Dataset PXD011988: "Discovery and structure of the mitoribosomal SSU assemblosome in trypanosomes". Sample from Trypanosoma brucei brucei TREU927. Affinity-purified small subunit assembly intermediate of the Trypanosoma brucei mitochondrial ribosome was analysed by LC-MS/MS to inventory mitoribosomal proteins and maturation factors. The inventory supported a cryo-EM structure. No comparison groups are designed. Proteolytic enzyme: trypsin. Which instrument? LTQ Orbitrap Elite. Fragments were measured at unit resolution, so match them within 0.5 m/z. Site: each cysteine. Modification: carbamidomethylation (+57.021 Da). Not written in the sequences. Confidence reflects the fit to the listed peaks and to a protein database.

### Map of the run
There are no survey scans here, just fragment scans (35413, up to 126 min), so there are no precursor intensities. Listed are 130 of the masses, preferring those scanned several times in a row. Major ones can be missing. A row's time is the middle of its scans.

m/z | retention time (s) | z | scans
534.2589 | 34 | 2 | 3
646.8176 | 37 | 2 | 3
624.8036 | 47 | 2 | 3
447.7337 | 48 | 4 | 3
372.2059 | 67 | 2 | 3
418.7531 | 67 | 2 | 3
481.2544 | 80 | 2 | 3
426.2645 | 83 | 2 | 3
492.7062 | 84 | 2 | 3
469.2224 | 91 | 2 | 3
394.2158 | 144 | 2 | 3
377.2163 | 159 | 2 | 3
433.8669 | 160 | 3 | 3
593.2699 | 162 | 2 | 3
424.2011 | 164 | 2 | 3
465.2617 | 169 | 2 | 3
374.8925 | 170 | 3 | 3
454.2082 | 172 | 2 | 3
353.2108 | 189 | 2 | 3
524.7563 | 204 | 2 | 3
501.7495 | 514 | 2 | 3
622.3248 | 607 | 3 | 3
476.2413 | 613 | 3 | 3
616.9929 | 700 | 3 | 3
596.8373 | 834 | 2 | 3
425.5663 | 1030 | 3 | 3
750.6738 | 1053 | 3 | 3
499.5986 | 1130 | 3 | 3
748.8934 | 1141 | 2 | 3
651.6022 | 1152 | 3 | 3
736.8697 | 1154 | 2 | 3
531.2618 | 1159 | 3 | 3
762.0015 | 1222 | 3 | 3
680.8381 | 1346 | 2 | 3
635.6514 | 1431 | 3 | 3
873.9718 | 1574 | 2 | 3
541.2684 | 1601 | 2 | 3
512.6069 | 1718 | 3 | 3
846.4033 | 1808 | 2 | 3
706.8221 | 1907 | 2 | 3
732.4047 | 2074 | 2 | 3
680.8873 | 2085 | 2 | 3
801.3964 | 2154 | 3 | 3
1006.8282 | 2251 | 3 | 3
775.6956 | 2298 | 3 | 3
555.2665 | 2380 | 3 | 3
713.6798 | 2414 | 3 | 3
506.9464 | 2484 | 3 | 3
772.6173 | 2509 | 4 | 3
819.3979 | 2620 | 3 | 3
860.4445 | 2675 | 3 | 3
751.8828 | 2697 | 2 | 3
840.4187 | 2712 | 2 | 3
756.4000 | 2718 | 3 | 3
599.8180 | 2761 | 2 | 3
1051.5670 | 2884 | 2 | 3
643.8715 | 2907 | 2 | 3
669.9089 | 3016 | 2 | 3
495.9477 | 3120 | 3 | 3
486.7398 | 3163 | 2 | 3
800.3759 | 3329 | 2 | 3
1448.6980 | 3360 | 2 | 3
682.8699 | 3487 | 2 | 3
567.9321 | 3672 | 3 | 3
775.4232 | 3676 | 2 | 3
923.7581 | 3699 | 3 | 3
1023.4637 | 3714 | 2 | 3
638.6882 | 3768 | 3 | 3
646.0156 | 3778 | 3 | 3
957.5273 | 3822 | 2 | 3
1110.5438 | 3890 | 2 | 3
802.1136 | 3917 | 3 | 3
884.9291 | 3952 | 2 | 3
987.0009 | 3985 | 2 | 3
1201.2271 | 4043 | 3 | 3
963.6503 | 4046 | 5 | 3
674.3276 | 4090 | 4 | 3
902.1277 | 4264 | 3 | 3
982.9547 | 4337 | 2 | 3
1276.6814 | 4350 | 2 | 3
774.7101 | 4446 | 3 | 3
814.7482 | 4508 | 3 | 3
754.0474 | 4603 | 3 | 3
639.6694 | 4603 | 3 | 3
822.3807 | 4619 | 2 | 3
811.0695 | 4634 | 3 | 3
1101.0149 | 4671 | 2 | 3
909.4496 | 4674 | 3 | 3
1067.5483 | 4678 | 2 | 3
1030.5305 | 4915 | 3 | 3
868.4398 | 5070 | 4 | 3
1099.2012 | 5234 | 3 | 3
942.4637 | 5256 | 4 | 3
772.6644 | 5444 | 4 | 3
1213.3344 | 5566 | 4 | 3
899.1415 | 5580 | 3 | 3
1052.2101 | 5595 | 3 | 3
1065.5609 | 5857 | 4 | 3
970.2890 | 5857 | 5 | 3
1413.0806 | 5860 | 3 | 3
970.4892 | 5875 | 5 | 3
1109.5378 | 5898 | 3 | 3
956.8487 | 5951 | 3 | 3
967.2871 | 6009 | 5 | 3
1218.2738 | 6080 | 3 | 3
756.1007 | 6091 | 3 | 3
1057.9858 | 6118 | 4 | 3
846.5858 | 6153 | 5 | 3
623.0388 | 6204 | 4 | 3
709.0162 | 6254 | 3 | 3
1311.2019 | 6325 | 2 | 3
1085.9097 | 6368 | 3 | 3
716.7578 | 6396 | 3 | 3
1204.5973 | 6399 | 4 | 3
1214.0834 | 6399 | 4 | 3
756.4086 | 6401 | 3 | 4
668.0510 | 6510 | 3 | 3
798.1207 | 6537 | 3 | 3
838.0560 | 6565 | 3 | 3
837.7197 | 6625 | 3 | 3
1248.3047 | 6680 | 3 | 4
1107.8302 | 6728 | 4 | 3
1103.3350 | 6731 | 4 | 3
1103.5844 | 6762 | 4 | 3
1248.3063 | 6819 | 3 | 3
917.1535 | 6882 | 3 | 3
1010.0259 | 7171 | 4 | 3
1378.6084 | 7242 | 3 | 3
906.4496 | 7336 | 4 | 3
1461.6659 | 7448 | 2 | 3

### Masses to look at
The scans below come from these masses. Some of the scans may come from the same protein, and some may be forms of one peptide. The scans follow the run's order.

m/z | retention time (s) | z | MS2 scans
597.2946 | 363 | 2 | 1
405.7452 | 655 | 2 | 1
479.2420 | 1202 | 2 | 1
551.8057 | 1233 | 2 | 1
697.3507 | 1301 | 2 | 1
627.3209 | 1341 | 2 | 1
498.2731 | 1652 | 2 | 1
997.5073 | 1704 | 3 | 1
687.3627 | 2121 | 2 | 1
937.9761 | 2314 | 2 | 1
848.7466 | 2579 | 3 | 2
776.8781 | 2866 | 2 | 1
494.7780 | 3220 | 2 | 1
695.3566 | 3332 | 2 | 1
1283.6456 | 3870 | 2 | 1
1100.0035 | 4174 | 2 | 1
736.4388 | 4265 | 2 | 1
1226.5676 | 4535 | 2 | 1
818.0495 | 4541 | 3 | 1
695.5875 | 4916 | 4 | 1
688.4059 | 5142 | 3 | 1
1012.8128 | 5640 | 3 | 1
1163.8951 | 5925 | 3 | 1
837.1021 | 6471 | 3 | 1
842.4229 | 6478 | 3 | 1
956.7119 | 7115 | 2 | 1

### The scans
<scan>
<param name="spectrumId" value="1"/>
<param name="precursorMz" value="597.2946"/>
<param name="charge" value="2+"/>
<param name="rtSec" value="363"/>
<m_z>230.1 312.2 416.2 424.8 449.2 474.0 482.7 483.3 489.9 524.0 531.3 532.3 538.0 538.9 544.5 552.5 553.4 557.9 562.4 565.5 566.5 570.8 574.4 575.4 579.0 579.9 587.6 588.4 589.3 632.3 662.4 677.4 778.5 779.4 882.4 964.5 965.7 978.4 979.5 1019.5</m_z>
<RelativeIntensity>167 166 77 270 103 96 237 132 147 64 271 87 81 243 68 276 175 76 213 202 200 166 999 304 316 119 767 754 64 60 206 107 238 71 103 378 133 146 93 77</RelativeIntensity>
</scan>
Ion assignments:
- 312.2: y2 +HR
- 449.2: y3 +H
- 562.4: y4 +L
- 677.4: y5 +D
- 778.5: y6 +T
- 964.5: y7 +W
- 482.7: y7(2+)
- 230.1: b2 +TQ
- 416.2: b3 +W
- 632.3: b5 +TD
- 882.4: b7 +LH
- 1019.5: b8 +H
- 544.5: y4-H2O
- 538.0: y8-H2O(2+)
- 779.4: y6 M+1
- 965.7: y7 M+1
Call: TQWTDLHHR
Chance of being right: 99%
From: Uncharacterized protein (Tb04.2H8.690, Q583Y4)

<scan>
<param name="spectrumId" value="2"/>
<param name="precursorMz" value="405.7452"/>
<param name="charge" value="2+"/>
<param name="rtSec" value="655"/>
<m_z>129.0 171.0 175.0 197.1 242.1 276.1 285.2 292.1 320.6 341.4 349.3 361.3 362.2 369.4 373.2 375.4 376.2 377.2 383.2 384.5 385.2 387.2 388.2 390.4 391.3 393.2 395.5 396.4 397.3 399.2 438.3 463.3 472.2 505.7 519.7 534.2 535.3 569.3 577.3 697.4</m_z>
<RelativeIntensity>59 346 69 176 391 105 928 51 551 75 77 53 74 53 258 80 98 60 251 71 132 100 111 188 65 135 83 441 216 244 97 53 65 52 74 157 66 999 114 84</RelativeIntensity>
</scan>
Ion assignments:
- 175.0: y1 +R
- 276.1: y2 +T
- 373.2: y3 +P
- 472.2: y4 +V
- 569.3: y5 +P
- 285.2: y5(2+)
- 320.6: y6(2+) +A
- 697.4: y7 +G
- 349.3: y7(2+)
- 171.0: b2 +LG
- 242.1: b3 +A
- 438.3: b5 +PV
- 396.4: prec-H2O(2+)
Call: LGAPVPTR
Chance of being right: 99%
From: Uncharacterized protein (Tb04.2H8.690, Q583Y4)

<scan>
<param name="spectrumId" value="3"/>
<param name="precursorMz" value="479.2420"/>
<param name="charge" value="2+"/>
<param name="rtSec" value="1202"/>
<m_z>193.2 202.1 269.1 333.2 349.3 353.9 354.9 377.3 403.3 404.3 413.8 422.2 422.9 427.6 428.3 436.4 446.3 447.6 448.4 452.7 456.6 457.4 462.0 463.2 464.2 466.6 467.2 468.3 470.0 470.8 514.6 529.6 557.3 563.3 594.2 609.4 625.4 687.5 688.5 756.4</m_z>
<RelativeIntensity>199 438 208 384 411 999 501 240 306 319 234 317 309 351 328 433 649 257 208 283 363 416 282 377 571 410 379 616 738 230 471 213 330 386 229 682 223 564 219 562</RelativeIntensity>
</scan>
Ion assignments:
- 333.2: y3 +SAR
- 446.3: y4 +L
- 609.4: y5 +Y
- 756.4: y6 +F
- 202.1: b2 +SN
- 349.3: b3 +F
- 625.4: b5 +YL
- 470.0: prec-H2O(2+)
Call: SNFYLSAR
Chance of being right: 99%
From: SET domain-containing protein (Tb03.27F10.740, Q57WV8)

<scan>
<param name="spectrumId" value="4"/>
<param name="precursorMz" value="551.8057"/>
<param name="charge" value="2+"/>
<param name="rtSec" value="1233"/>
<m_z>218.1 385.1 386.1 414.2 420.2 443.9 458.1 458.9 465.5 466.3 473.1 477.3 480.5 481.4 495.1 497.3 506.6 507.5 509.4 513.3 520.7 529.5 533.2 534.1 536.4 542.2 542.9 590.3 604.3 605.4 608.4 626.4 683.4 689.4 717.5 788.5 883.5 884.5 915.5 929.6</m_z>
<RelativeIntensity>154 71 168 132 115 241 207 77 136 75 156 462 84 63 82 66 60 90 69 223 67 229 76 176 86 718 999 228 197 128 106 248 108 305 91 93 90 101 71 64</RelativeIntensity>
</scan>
Ion assignments:
- 420.2: y3 +MNR
- 477.3: y4 +G
- 590.3: y5 +I
- 689.4: y6 +V
- 788.5: y7 +V
- 414.2: b5
- 513.3: b6 +V
- 626.4: b7 +I
- 683.4: b8 +G
- 608.4: b7-H2O
- 542.9: prec-H2O(2+)
Call: AATAVVIGMNR
Chance of being right: 99%
From: Uncharacterized protein (Tb04.2H8.690, Q583Y4)

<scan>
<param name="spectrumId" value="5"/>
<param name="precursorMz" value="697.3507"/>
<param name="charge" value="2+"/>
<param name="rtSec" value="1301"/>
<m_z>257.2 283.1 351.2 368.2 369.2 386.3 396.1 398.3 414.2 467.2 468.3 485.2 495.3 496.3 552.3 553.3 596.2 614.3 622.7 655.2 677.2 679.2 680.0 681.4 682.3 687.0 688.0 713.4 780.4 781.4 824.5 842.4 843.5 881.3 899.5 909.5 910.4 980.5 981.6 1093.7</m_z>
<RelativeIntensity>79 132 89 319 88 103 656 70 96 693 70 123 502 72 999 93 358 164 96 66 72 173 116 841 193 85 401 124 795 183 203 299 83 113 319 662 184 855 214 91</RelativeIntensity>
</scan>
Ion assignments:
- 398.3: y4
- 495.3: y5 +P
- 552.3: y6 +G
- 681.4: y7 +E
- 780.4: y8 +V
- 909.5: y9 +E
- 980.5: y10 +A
- 1093.7: y11 +L
- 414.2: b5
- 485.2: b6 +A
- 614.3: b7 +E
- 713.4: b8 +V
- 842.4: b9 +E
- 899.5: b10 +G
- 283.1: b4-H2O
- 396.1: b5-H2O
- 467.2: b6-H2O
- 596.2: b7-H2O
- 881.3: b10-H2O
- 386.3: a5
- 688.0: prec-H2O(2+)
- 468.3: b6-H2O M+1
- 496.3: y5 M+1
- 553.3: y6 M+1
- 682.3: y7 M+1
- 781.4: y8 M+1
- 843.5: b9 M+1
- 910.4: y9 M+1
- 981.6: y10 M+1
Call: EGGGLAEVEGPPGPK
Chance of being right: 99%
From: Uncharacterized protein (Tb04.2H8.690, Q583Y4)

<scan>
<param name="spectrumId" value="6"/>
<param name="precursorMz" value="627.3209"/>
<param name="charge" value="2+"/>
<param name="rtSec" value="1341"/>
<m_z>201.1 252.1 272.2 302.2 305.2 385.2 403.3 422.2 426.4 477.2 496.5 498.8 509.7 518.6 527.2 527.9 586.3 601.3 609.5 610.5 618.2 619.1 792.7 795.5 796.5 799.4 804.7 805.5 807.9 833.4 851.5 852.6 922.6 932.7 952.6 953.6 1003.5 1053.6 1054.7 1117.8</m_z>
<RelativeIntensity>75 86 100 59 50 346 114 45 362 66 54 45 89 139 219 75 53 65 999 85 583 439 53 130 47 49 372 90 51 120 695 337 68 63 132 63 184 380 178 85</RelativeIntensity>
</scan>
Ion assignments:
- 851.5: y7
- 426.4: y7(2+)
- 952.6: y8 +T
- 1053.6: y9 +T
- 527.2: y9(2+)
- 201.1: b2 +SI
- 302.2: b3 +T
- 403.3: b4 +T
- 601.3: b6 +PT
- 932.7: b9 +TET
- 305.2: y2-NH3
- 833.4: y7-H2O
- 518.6: y9-H2O(2+)
- 385.2: b4-H2O
- 618.2: prec-H2O(2+)
- 852.6: y7 M+1
- 953.6: y8 M+1
- 1054.7: y9 M+1
Call: SITTPTTETFR
Chance of being right: 98%
From: Uncharacterized protein (Tb04.2H8.690, Q583Y4)

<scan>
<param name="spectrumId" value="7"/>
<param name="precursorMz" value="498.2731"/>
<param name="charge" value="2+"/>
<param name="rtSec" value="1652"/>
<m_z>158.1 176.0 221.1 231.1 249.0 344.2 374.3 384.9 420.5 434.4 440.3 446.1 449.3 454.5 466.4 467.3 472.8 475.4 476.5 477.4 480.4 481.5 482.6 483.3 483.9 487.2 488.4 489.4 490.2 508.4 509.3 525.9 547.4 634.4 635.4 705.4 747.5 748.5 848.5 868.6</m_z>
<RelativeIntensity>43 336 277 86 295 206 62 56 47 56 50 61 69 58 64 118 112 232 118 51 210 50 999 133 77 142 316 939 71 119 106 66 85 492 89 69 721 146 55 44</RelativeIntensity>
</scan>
Ion assignments:
- 446.1: y4
- 547.4: y5 +T
- 634.4: y6 +S
- 747.5: y7 +I
- 374.3: y7(2+)
- 848.5: y8 +T
- 249.0: b2 +FT
- 449.3: b4 +IS
- 231.1: b2-H2O
- 344.2: b3-H2O
- 221.1: a2
- 489.4: prec-H2O(2+)
- 635.4: y6 M+1
- 748.5: y7 M+1
Call: FTISTLGEK
Chance of being right: 99%
From: Uncharacterized protein (Tb04.2H8.690, Q583Y4)

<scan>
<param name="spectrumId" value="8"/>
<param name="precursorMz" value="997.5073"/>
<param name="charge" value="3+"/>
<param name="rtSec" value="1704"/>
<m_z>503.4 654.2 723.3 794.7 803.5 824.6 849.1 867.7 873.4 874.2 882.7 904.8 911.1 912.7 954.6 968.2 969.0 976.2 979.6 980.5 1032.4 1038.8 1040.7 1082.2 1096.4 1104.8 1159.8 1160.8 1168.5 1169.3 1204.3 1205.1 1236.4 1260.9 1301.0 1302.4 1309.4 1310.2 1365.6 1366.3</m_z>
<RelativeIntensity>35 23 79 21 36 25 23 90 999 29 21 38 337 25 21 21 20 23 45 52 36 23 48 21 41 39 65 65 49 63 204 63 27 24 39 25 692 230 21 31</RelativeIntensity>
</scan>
Ion assignments:
- 1040.7: y16(2+)
- 1104.8: y17(2+) +Q
- 1168.5: y18(2+) +Q
- 1204.3: y19(2+) +A
- 1260.9: y20(2+) +I
- 1309.4: y21(2+) +P
- 873.4: y21(3+)
- 1365.6: y22(2+) +L
- 911.1: y22(3+)
- 867.7: y21-NH3(3+)
Call: LFLPIAQQQQQQQQQQQQQQHMQK
Chance of being right: 90%
From: CFA20 domain-containing protein (Tb10.70.5560, Q38C25)

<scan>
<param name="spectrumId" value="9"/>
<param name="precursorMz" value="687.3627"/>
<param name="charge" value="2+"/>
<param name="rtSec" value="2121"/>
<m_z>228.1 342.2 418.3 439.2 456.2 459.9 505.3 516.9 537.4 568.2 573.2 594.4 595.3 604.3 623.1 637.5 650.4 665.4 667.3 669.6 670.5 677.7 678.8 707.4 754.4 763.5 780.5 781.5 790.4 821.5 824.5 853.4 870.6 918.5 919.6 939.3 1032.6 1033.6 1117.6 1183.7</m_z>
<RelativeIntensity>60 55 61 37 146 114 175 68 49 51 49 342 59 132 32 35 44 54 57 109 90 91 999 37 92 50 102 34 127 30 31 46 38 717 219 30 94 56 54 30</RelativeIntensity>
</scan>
Ion assignments:
- 537.4: y5
- 594.4: y6 +G
- 707.4: y7 +I
- 821.5: y8 +N
- 918.5: y9 +P
- 459.9: y9(2+)
- 1032.6: y10 +N
- 516.9: y10(2+)
- 342.2: b3 +IDI
- 456.2: b4 +N
- 667.3: b6 +PN
- 780.5: b7 +I
- 228.1: y2-H2O
- 439.2: b4-NH3
- 650.4: b6-NH3
- 763.5: b7-NH3
- 678.8: prec-H2O(2+)
- 595.3: y6 M+1
- 781.5: b7 M+1
- 919.6: y9 M+1
- 1033.6: y10 M+1
Call: IDINPNIGGAYAR
Chance of being right: 99%
From: SET domain-containing protein (Tb03.27F10.740, Q57WV8)

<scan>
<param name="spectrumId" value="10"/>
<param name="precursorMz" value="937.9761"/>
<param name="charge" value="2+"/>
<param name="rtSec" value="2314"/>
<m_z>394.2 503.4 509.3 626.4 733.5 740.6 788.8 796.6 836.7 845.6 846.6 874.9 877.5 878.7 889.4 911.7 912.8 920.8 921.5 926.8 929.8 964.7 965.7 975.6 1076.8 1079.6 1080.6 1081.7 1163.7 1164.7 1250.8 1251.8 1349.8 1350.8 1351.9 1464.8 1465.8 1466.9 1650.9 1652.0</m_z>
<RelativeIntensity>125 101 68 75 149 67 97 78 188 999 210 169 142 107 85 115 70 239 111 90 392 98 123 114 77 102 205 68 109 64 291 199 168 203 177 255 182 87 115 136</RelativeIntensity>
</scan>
Ion assignments:
- 877.5: y8
- 964.7: y9 +S
- 1079.6: y10 +D
- 1350.8: y13 +GTI
- 796.6: b8
- 911.7: b9 +D
- 912.8: b9 M+1
- 1351.9: y13 M+1
Call: VSPIQGTIDSPNDGFVTK
Chance of being right: 60%
From: SET domain-containing protein (Tb03.27F10.740, Q57WV8), if the peptide is right

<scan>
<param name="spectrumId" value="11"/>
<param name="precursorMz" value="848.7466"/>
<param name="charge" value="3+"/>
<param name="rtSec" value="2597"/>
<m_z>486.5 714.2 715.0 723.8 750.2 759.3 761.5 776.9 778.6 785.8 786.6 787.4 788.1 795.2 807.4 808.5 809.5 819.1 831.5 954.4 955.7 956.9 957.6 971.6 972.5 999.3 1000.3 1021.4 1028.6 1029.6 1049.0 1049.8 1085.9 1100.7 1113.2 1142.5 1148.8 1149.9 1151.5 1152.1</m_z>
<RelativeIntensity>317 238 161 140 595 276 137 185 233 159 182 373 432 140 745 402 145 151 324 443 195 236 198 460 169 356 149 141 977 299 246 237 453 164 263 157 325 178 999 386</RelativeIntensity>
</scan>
Ion assignments:
- 761.5: y6
- 971.6: y8 +PL
- 486.5: y8(2+)
- 1028.6: y9 +G
- 1100.7: b10
- 723.8: b13(2+) +EES
- 759.3: b14(2+) +A
- 787.4: b15(2+) +G
- 956.9: b18(2+) +PLE
- 1021.4: b19(2+) +Q
- 1085.9: b20(2+) +E
- 1151.5: b21(2+) +M
- 972.5: y8 M+1
- 1029.6: y9 M+1
Call: AVFEERPATVEESAGPLEQEMPK
Chance of being right: 90%
From: Uncharacterized protein (Tb04.2H8.690, Q583Y4)

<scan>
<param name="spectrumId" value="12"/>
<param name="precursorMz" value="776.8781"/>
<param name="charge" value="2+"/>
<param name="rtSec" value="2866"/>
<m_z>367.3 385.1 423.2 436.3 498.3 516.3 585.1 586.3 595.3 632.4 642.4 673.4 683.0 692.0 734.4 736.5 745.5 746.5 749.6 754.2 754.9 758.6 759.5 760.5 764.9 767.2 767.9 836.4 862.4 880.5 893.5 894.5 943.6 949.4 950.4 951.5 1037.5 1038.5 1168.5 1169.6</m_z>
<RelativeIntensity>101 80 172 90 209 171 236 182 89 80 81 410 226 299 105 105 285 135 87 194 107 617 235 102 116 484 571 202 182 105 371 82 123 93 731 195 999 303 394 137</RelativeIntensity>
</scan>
Ion assignments:
- 423.2: y3 +FTR
- 586.3: y4 +Y
- 673.4: y5 +S
- 836.4: y6 +Y
- 893.5: y7 +G
- 950.4: y8 +G
- 1037.5: y9 +S
- 1168.5: y10 +M
- 692.0: y12(2+) +TL
- 385.1: b4
- 516.3: b5 +M
- 880.5: b9
- 683.0: y12-H2O(2+)
- 367.3: b4-H2O
- 498.3: b5-H2O
- 642.4: b7-H2O
- 862.4: b9-H2O
- 949.4: b10-H2O
- 632.4: y11-H2O(2+) or a7
- 767.9: prec-H2O(2+)
- 894.5: y7 M+1
- 951.5: y8 M+1
- 1038.5: y9 M+1
- 1169.6: y10 M+1
Call: VATLMSGGYSYFTR
Chance of being right: 99%
From: SET domain-containing protein (Tb03.27F10.740, Q57WV8)

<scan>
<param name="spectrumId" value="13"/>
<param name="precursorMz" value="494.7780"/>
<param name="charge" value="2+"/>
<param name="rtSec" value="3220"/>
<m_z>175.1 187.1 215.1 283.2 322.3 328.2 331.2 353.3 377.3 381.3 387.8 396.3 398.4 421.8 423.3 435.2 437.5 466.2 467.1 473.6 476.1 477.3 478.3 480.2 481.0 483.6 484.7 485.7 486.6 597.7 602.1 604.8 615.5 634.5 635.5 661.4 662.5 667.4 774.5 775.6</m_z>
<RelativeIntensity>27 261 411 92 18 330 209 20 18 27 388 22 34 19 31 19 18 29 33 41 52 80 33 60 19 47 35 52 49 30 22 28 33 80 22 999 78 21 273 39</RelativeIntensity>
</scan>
Ion assignments:
- 175.1: y1 +R
- 322.3: y2 +F
- 435.2: y3 +L
- 661.4: y5 +PE
- 331.2: y5(2+)
- 774.5: y6 +L
- 387.8: y6(2+)
- 215.1: b2 +DV
- 328.2: b3 +L
- 667.4: b6 +PEL
- 187.1: a2
- 662.5: y5 M+1
- 775.6: y6 M+1
Call: DVLPELFR
Chance of being right: 90%
From: Uncharacterized protein (Tb04.2H8.690, Q583Y4)

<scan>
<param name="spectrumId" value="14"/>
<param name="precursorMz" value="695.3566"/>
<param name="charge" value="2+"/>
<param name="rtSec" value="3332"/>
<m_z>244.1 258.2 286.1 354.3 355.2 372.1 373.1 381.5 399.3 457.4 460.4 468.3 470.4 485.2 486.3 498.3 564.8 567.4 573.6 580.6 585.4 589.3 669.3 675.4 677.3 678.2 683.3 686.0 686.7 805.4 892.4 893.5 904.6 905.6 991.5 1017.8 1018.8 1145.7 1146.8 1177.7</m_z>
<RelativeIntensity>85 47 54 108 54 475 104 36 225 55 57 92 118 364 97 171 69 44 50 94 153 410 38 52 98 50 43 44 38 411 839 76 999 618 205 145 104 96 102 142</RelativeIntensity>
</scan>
Ion assignments:
- 805.4: y7
- 892.4: y8 +S
- 991.5: y9 +V
- 1177.7: y10 +W
- 589.3: y10(2+)
- 399.3: b3 +LVW
- 498.3: b4 +V
- 585.4: b5 +S
- 580.6: y10-H2O(2+)
- 567.4: b5-H2O
- 470.4: a4
- 893.5: y8 M+1
Call: LVWVSPMEAMAR
Chance of being right: 90%
From: Uncharacterized protein (Tb04.2H8.690, Q583Y4)

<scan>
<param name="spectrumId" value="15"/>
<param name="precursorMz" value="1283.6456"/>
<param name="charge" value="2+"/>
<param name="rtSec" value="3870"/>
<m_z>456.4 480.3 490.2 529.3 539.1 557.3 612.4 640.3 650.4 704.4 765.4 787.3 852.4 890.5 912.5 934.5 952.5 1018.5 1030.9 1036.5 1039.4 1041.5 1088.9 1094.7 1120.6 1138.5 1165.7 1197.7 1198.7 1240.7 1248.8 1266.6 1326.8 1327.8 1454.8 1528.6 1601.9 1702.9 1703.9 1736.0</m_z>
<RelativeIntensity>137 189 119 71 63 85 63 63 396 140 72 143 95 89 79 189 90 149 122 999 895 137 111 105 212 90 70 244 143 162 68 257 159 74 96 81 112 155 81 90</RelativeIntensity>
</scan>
Ion assignments:
- 456.4: y4
- 612.4: y6 +GV
- 912.5: y9 +NAD
- 1041.5: y10 +E
- 1197.7: y12 +GV
- 1326.8: y13 +E
- 1454.8: y14 +Q
- 1601.9: y15 +F
- 1702.9: y16 +T
- 1039.4: y19(2+) +PNY
- 1088.9: y20(2+) +V
- 490.2: b5
- 1240.7: b11
- 1094.7: b10-H2O
- 1198.7: y12 M+1
- 1327.8: y13 M+1
- 1703.9: y16 M+1
Call: TAFAVPNYTFQEGVENADGVIPVK
Chance of being right: 90%
From: Uncharacterized protein (Tb04.2H8.690, Q583Y4)

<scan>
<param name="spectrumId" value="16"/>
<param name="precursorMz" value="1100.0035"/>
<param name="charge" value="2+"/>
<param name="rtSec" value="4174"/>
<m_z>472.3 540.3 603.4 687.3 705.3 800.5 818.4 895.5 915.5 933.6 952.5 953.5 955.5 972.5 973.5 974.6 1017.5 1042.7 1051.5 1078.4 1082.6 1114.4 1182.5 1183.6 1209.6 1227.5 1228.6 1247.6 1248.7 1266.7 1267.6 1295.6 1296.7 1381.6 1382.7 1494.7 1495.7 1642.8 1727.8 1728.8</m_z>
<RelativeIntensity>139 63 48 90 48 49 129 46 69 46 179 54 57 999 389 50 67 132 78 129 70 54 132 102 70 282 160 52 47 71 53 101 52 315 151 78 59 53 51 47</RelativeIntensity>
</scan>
Ion assignments:
- 472.3: y4
- 603.4: y5 +M
- 972.5: y9
- 1266.7: y11 +YM
- 1381.6: y12 +D
- 1494.7: y13 +I
- 705.3: b6
- 1227.5: b10
- 1495.7: b13 +PGN
- 1727.8: b15 +TM
- 955.5: y9-NH3
- 540.3: b5-H2O
- 687.3: b6-H2O
- 915.5: b8-H2O
- 1078.4: b9-H2O
- 1209.6: b10-H2O
- 818.4: b7 or y7
- 973.5: y9 M+1
- 1228.6: b10 M+1
- 1267.6: y11 M+1
- 1382.7: y12 M+1
- 1728.8: b15 M+1
Call: EGEELFIDYMPGNTMPLSR
Chance of being right: 90%
From: SET domain-containing protein (Tb03.27F10.740, Q57WV8)

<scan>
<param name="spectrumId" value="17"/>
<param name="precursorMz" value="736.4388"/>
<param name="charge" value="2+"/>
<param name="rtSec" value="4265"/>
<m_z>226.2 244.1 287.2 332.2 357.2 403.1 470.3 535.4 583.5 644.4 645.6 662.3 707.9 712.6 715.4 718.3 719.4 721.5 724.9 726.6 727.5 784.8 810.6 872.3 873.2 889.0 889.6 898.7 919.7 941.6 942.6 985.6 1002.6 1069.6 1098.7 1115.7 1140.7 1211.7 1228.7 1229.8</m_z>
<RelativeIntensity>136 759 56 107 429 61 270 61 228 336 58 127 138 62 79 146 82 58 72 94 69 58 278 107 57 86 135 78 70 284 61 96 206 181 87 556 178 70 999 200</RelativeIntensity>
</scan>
Ion assignments:
- 244.1: y2 +PK
- 357.2: y3 +I
- 470.3: y4 +L
- 583.5: y5 +L
- 810.6: y7 +NI
- 941.6: y8 +M
- 1069.6: y9 +Q
- 535.4: y9(2+)
- 1140.7: y10 +A
- 644.4: y11(2+) +F
- 332.2: b3 +ALF
- 403.1: b4 +A
- 662.3: b6 +QM
- 889.6: b8 +NI
- 1002.6: b9 +L
- 1115.7: b10 +L
- 1228.7: b11 +I
- 226.2: y2-H2O
- 872.3: b8-NH3
- 985.6: b9-NH3
- 1098.7: b10-NH3
- 1211.7: b11-NH3
- 873.2: b8-NH3 M+1
- 942.6: y8 M+1
- 1229.8: b11 M+1
Call: ALFAQMNILLIPK
Chance of being right: 99%
From: Uncharacterized protein (Tb04.2H8.690, Q583Y4)

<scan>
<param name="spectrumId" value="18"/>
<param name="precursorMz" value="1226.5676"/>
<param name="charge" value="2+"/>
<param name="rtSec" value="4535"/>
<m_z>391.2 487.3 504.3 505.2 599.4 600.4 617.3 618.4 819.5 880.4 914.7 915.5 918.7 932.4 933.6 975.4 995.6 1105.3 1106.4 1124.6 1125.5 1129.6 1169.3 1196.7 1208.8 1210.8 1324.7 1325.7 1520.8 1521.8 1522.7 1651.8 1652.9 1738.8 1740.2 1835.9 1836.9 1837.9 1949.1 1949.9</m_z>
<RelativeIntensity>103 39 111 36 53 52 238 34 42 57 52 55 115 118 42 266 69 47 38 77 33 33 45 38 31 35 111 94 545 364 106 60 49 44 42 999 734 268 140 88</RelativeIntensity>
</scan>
Ion assignments:
- 880.4: y7
- 995.6: y8 +D
- 1124.6: y9 +E
- 1324.7: y11 +SL
- 1520.8: y13 +PV
- 1651.8: y14 +M
- 1738.8: y15 +S
- 1835.9: y16 +P
- 918.7: y16(2+)
- 1949.1: y17 +L
- 975.4: y17(2+)
- 1105.3: y19(2+) +FI
- 1169.3: y20(2+) +Q
- 391.2: b3 +DQF
- 504.3: b4 +I
- 617.3: b5 +L
- 932.4: b8 +PSM
- 487.3: b4-NH3
- 599.4: b5-H2O
- 914.7: b8-H2O
- 915.5: b8-NH3
- 505.2: b4 M+1
- 618.4: b5 M+1
- 933.6: b8 M+1
- 1125.5: y9 M+1
- 1325.7: y11 M+1
- 1521.8: y13 M+1
- 1652.9: y14 M+1
- 1836.9: y16 M+1
- 1949.9: y17 M+1
Call: DQFILPSMPVSLEDSSEDWEK
Chance of being right: 99%
From: Uncharacterized protein (Tb04.2H8.690, Q583Y4)

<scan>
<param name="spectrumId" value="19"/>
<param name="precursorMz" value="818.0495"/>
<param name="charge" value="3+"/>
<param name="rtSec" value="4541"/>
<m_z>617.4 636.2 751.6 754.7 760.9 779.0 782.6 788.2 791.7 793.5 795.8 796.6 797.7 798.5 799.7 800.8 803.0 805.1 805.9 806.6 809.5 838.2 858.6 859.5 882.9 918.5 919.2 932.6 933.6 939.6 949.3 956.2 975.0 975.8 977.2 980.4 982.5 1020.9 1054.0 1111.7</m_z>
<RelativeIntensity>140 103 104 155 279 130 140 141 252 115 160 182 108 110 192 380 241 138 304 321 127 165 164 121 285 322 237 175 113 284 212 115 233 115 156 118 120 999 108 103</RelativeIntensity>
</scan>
Same neutral mass as scan 18, in a different charge state and at about the same time. The peaks in common include scan 18's b5, b8, y16(2+) and y17(2+).
Ion assignments:
- 793.5: y6
- 760.9: y13(2+)
- 918.5: y16(2+) +PSM
- 975.0: y17(2+) +L
- 617.4: b5
- 932.6: b8 +PSM
- 933.6: b8 M+1
Call: DQFILPSMPVSLEDSSEDWEK
Chance of being right: 60%
From: Uncharacterized protein (Tb04.2H8.690, Q583Y4), if the peptide is right

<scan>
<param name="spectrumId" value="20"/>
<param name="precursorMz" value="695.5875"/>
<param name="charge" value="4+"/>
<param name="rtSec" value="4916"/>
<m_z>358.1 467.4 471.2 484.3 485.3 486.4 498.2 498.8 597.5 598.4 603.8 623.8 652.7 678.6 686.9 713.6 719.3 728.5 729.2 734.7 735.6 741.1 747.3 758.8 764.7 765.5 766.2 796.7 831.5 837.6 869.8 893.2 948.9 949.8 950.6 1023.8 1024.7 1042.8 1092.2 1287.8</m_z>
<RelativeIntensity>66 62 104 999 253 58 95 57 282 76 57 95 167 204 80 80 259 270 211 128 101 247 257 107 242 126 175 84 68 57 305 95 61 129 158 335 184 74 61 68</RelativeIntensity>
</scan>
Ion assignments:
- 484.3: y4
- 597.5: y5 +I
- 734.7: y6 +H
- 678.6: y11(2+)
- 747.3: y12(2+) +H
- 796.7: y13(2+) +V
- 948.9: y16(2+) +SSM
- 764.7: y20(3+)
- 831.5: y22(3+) +SL
- 869.8: y23(3+) +D
- 1287.8: b12
- 893.2: b16(2+)
- 1023.8: b18(2+) +NF
- 1092.2: b19(2+) +H
- 728.5: b19(3+)
- 467.4: y4-NH3
- 358.1: b3-H2O
- 471.2: b4-H2O
- 766.2: b20(3+) or b7-H2O
- 485.3: y4 M+1
Call: [+42.0106]-MDSLAHSVSSMVHCAENFHIPLVR
Chance of being right: 90%
From: Uncharacterized protein (Tb09.211.1940, Q38DW0)

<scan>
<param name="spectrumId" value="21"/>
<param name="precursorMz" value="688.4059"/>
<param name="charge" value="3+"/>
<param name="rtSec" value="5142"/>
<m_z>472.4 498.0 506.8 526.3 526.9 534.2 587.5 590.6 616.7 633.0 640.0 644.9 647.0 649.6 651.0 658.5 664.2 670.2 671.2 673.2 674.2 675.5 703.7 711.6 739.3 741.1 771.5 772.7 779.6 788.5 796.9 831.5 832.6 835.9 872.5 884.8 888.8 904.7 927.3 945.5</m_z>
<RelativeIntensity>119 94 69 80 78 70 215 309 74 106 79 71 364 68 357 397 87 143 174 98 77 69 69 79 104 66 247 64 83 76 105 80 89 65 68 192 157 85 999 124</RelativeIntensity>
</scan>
Ion assignments:
- 472.4: y4
- 587.5: y5 +D
- 658.5: y6 +A
- 771.5: y7 +L
- 506.8: y9(2+) +QL
- 927.3: y16(2+)
- 651.0: y17(3+) +P
- 526.3: b9(2+)
- 590.6: b10(2+) +Q
- 647.0: b11(2+) +L
- 703.7: b12(2+) +L
- 739.3: b13(2+) +A
- 888.8: b16(2+) +DAL
- 945.5: b17(2+) +I
- 498.0: y9-H2O(2+)
- 796.9: b14(2+) or y14(2+)
- 772.7: y7 M+1
Call: IPPYRDPLVQLLADALIR
Chance of being right: 99%
From: mRNA 5'-phosphatase (Tb07.5F10.120, Q57UR2)

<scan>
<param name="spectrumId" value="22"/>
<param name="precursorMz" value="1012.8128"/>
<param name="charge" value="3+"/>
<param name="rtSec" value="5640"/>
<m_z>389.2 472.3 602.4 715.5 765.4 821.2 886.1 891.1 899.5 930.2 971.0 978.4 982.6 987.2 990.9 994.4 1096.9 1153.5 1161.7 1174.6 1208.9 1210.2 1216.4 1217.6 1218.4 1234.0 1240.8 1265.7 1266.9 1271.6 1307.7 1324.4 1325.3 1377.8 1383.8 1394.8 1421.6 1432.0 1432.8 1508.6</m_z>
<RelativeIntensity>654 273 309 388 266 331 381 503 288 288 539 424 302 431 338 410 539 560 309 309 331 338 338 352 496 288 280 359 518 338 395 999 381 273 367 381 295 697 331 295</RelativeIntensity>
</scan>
Ion assignments: -
Call: no peptide assigned

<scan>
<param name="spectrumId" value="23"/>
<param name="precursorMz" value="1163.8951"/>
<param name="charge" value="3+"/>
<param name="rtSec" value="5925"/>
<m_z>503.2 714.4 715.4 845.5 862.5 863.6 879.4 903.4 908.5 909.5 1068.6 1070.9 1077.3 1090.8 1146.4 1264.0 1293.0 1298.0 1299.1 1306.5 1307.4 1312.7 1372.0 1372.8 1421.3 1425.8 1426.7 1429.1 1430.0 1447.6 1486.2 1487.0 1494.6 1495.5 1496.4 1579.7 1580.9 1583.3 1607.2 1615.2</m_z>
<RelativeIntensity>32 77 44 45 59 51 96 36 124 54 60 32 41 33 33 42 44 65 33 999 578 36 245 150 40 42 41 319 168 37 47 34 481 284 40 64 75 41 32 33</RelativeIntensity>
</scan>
Ion assignments:
- 908.5: y8
- 1068.6: y9 +C
- 1425.8: y12 +NNE
- 845.5: y14(2+) +E[+21.9819]L
- 1306.5: y23(2+)
- 1372.0: y24(2+) +M
- 1429.1: y25(2+) +N
- 1494.6: y26(2+) +M
- 1615.2: y29(2+) +AGI
- 503.2: b5
- 879.4: b8 +MNM
- 1607.2: b29(2+)
- 862.5: b8-NH3
- 909.5: y8 M+1
- 1426.7: y12 M+1
Call: FNAGIMNMPTPSLILLSELNNECPTFADVMK, carrying a sodium ion in place of a proton (+21.982 Da) at an undetermined site
Chance of being right: 40%
From: Uncharacterized protein (Tb04.2H8.690, Q583Y4), if the peptide is right

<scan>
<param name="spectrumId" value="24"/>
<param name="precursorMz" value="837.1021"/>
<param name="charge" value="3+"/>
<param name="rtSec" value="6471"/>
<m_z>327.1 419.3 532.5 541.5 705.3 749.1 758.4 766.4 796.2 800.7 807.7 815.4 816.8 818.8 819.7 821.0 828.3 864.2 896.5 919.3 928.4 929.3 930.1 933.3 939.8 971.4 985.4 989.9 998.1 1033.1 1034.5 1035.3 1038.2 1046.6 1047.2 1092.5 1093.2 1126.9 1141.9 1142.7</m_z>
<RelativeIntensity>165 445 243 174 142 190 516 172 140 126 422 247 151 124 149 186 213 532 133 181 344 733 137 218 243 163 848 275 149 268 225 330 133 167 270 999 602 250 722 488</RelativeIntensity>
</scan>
Ion assignments:
- 419.3: y3 +PFR
- 532.5: y4 +L
- 807.7: y13(2+)
- 864.2: y14(2+) +L
- 928.4: y15(2+) +E
- 985.4: y16(2+) +L
- 1034.5: y17(2+) +V
- 1092.5: y18(2+) +D
- 1141.9: y19(2+) +V
- 327.1: b3 +NLV
- 896.5: b8
- 933.3: b16(2+)
- 989.9: b17(2+) +L
- 766.4: b7-NH3
Call: NLVDVLELPMETCLSQLLPFR and a sodium ion in place of a proton (+21.982 Da), position not fixed by the fragments
Chance of being right: 90%
From: Uncharacterized protein (Tb04.2H8.690, Q583Y4)

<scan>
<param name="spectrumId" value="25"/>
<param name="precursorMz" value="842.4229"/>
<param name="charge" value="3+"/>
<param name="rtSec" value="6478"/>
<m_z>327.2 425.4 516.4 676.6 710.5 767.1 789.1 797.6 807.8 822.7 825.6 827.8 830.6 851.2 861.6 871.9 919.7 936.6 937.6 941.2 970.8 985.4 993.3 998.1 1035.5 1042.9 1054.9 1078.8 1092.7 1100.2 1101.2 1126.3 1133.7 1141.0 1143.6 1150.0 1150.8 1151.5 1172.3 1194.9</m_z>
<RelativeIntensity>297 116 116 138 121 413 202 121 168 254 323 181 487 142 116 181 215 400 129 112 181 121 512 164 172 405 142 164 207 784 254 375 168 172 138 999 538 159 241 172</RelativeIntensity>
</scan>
Ion assignments: -
Call: no confident match

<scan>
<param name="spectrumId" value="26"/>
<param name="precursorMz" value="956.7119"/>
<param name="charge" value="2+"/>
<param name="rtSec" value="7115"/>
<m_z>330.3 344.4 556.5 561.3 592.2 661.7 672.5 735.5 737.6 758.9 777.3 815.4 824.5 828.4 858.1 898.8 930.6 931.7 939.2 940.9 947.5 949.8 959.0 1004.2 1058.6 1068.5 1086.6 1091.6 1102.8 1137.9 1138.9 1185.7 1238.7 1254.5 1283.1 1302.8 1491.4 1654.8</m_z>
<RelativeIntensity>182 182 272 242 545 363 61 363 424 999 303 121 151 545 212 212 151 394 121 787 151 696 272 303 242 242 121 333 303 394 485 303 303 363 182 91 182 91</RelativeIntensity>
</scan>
Ion assignments: -
Call: none found

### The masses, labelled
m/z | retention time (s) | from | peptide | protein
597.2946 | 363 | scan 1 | TQWTDLHHR | Tb04.2H8.690
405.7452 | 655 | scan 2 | LGAPVPTR | Tb04.2H8.690
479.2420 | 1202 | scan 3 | SNFYLSAR | Tb03.27F10.740
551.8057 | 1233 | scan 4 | AATAVVIGMNR | Tb04.2H8.690
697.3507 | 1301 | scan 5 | EGGGLAEVEGPPGPK | Tb04.2H8.690
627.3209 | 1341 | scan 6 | SITTPTTETFR | Tb04.2H8.690
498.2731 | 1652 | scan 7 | FTISTLGEK | Tb04.2H8.690
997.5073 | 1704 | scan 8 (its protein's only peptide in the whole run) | LFLPIAQQQQQQQQQQQQQQHMQK | CFA20 domain-containing protein (Q38C25) (rests on one peptide)
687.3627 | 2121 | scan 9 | IDINPNIGGAYAR | Tb03.27F10.740
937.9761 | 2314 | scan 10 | VSPIQGTIDSPNDGFVTK (uncertain) | Tb03.27F10.740, if the peptide is right
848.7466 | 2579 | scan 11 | AVFEERPATVEESAGPLEQEMPK | Tb04.2H8.690
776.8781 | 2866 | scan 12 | VATLMSGGYSYFTR | Tb03.27F10.740
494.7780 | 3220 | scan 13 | DVLPELFR | Tb04.2H8.690
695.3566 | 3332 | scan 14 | LVWVSPMEAMAR | Tb04.2H8.690
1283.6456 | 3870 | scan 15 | TAFAVPNYTFQEGVENADGVIPVK | Tb04.2H8.690
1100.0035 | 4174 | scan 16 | EGEELFIDYMPGNTMPLSR | Tb03.27F10.740
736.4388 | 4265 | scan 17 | ALFAQMNILLIPK | Tb04.2H8.690
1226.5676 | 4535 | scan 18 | DQFILPSMPVSLEDSSEDWEK | Tb04.2H8.690
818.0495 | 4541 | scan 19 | DQFILPSMPVSLEDSSEDWEK (uncertain) | Tb04.2H8.690, if the peptide is right
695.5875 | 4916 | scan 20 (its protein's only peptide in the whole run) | [+42.0106]-MDSLAHSVSSMVHCAENFHIPLVR | Uncharacterized protein (Q38DW0) (rests on one peptide)
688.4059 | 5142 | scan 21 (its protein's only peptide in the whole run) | IPPYRDPLVQLLADALIR | Tb07.5F10.120 (rests on one peptide)
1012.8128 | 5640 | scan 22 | unknown | -
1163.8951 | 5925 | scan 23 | FNAGIMNMPTPSLILLSELNNECPTFADVMK plus a sodium ion in place of a proton (+21.982 Da), site not determined (only a guess) | Tb04.2H8.690, if the peptide is right
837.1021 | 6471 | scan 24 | NLVDVLELPMETCLSQLLPFR plus a sodium ion in place of a proton (+21.982 Da), site not determined | Tb04.2H8.690
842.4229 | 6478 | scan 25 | unknown | -
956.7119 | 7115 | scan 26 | unknown | -

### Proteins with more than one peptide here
- Scans 1, 2, 4, 5, 6, 7, 11, 13, 14, 15, 17, 18 and 24: 13 peptides of Uncharacterized protein (Tb04.2H8.690, Q583Y4). These scans cover residues 62-69, 71-81, 112-132, 141-149, 155-182, 197-228, 246-266, 306-313, 358-380 and 410-433 of its 448 residues. Scans 19 and 23 may belong here too.
- Scans 3, 9, 12 and 16: 4 peptides of SET domain-containing protein (Tb03.27F10.740, Q57WV8). These scans cover residues 72-84, 146-159, 246-253 and 260-278 of its 334 residues. Scan 10 may belong here too.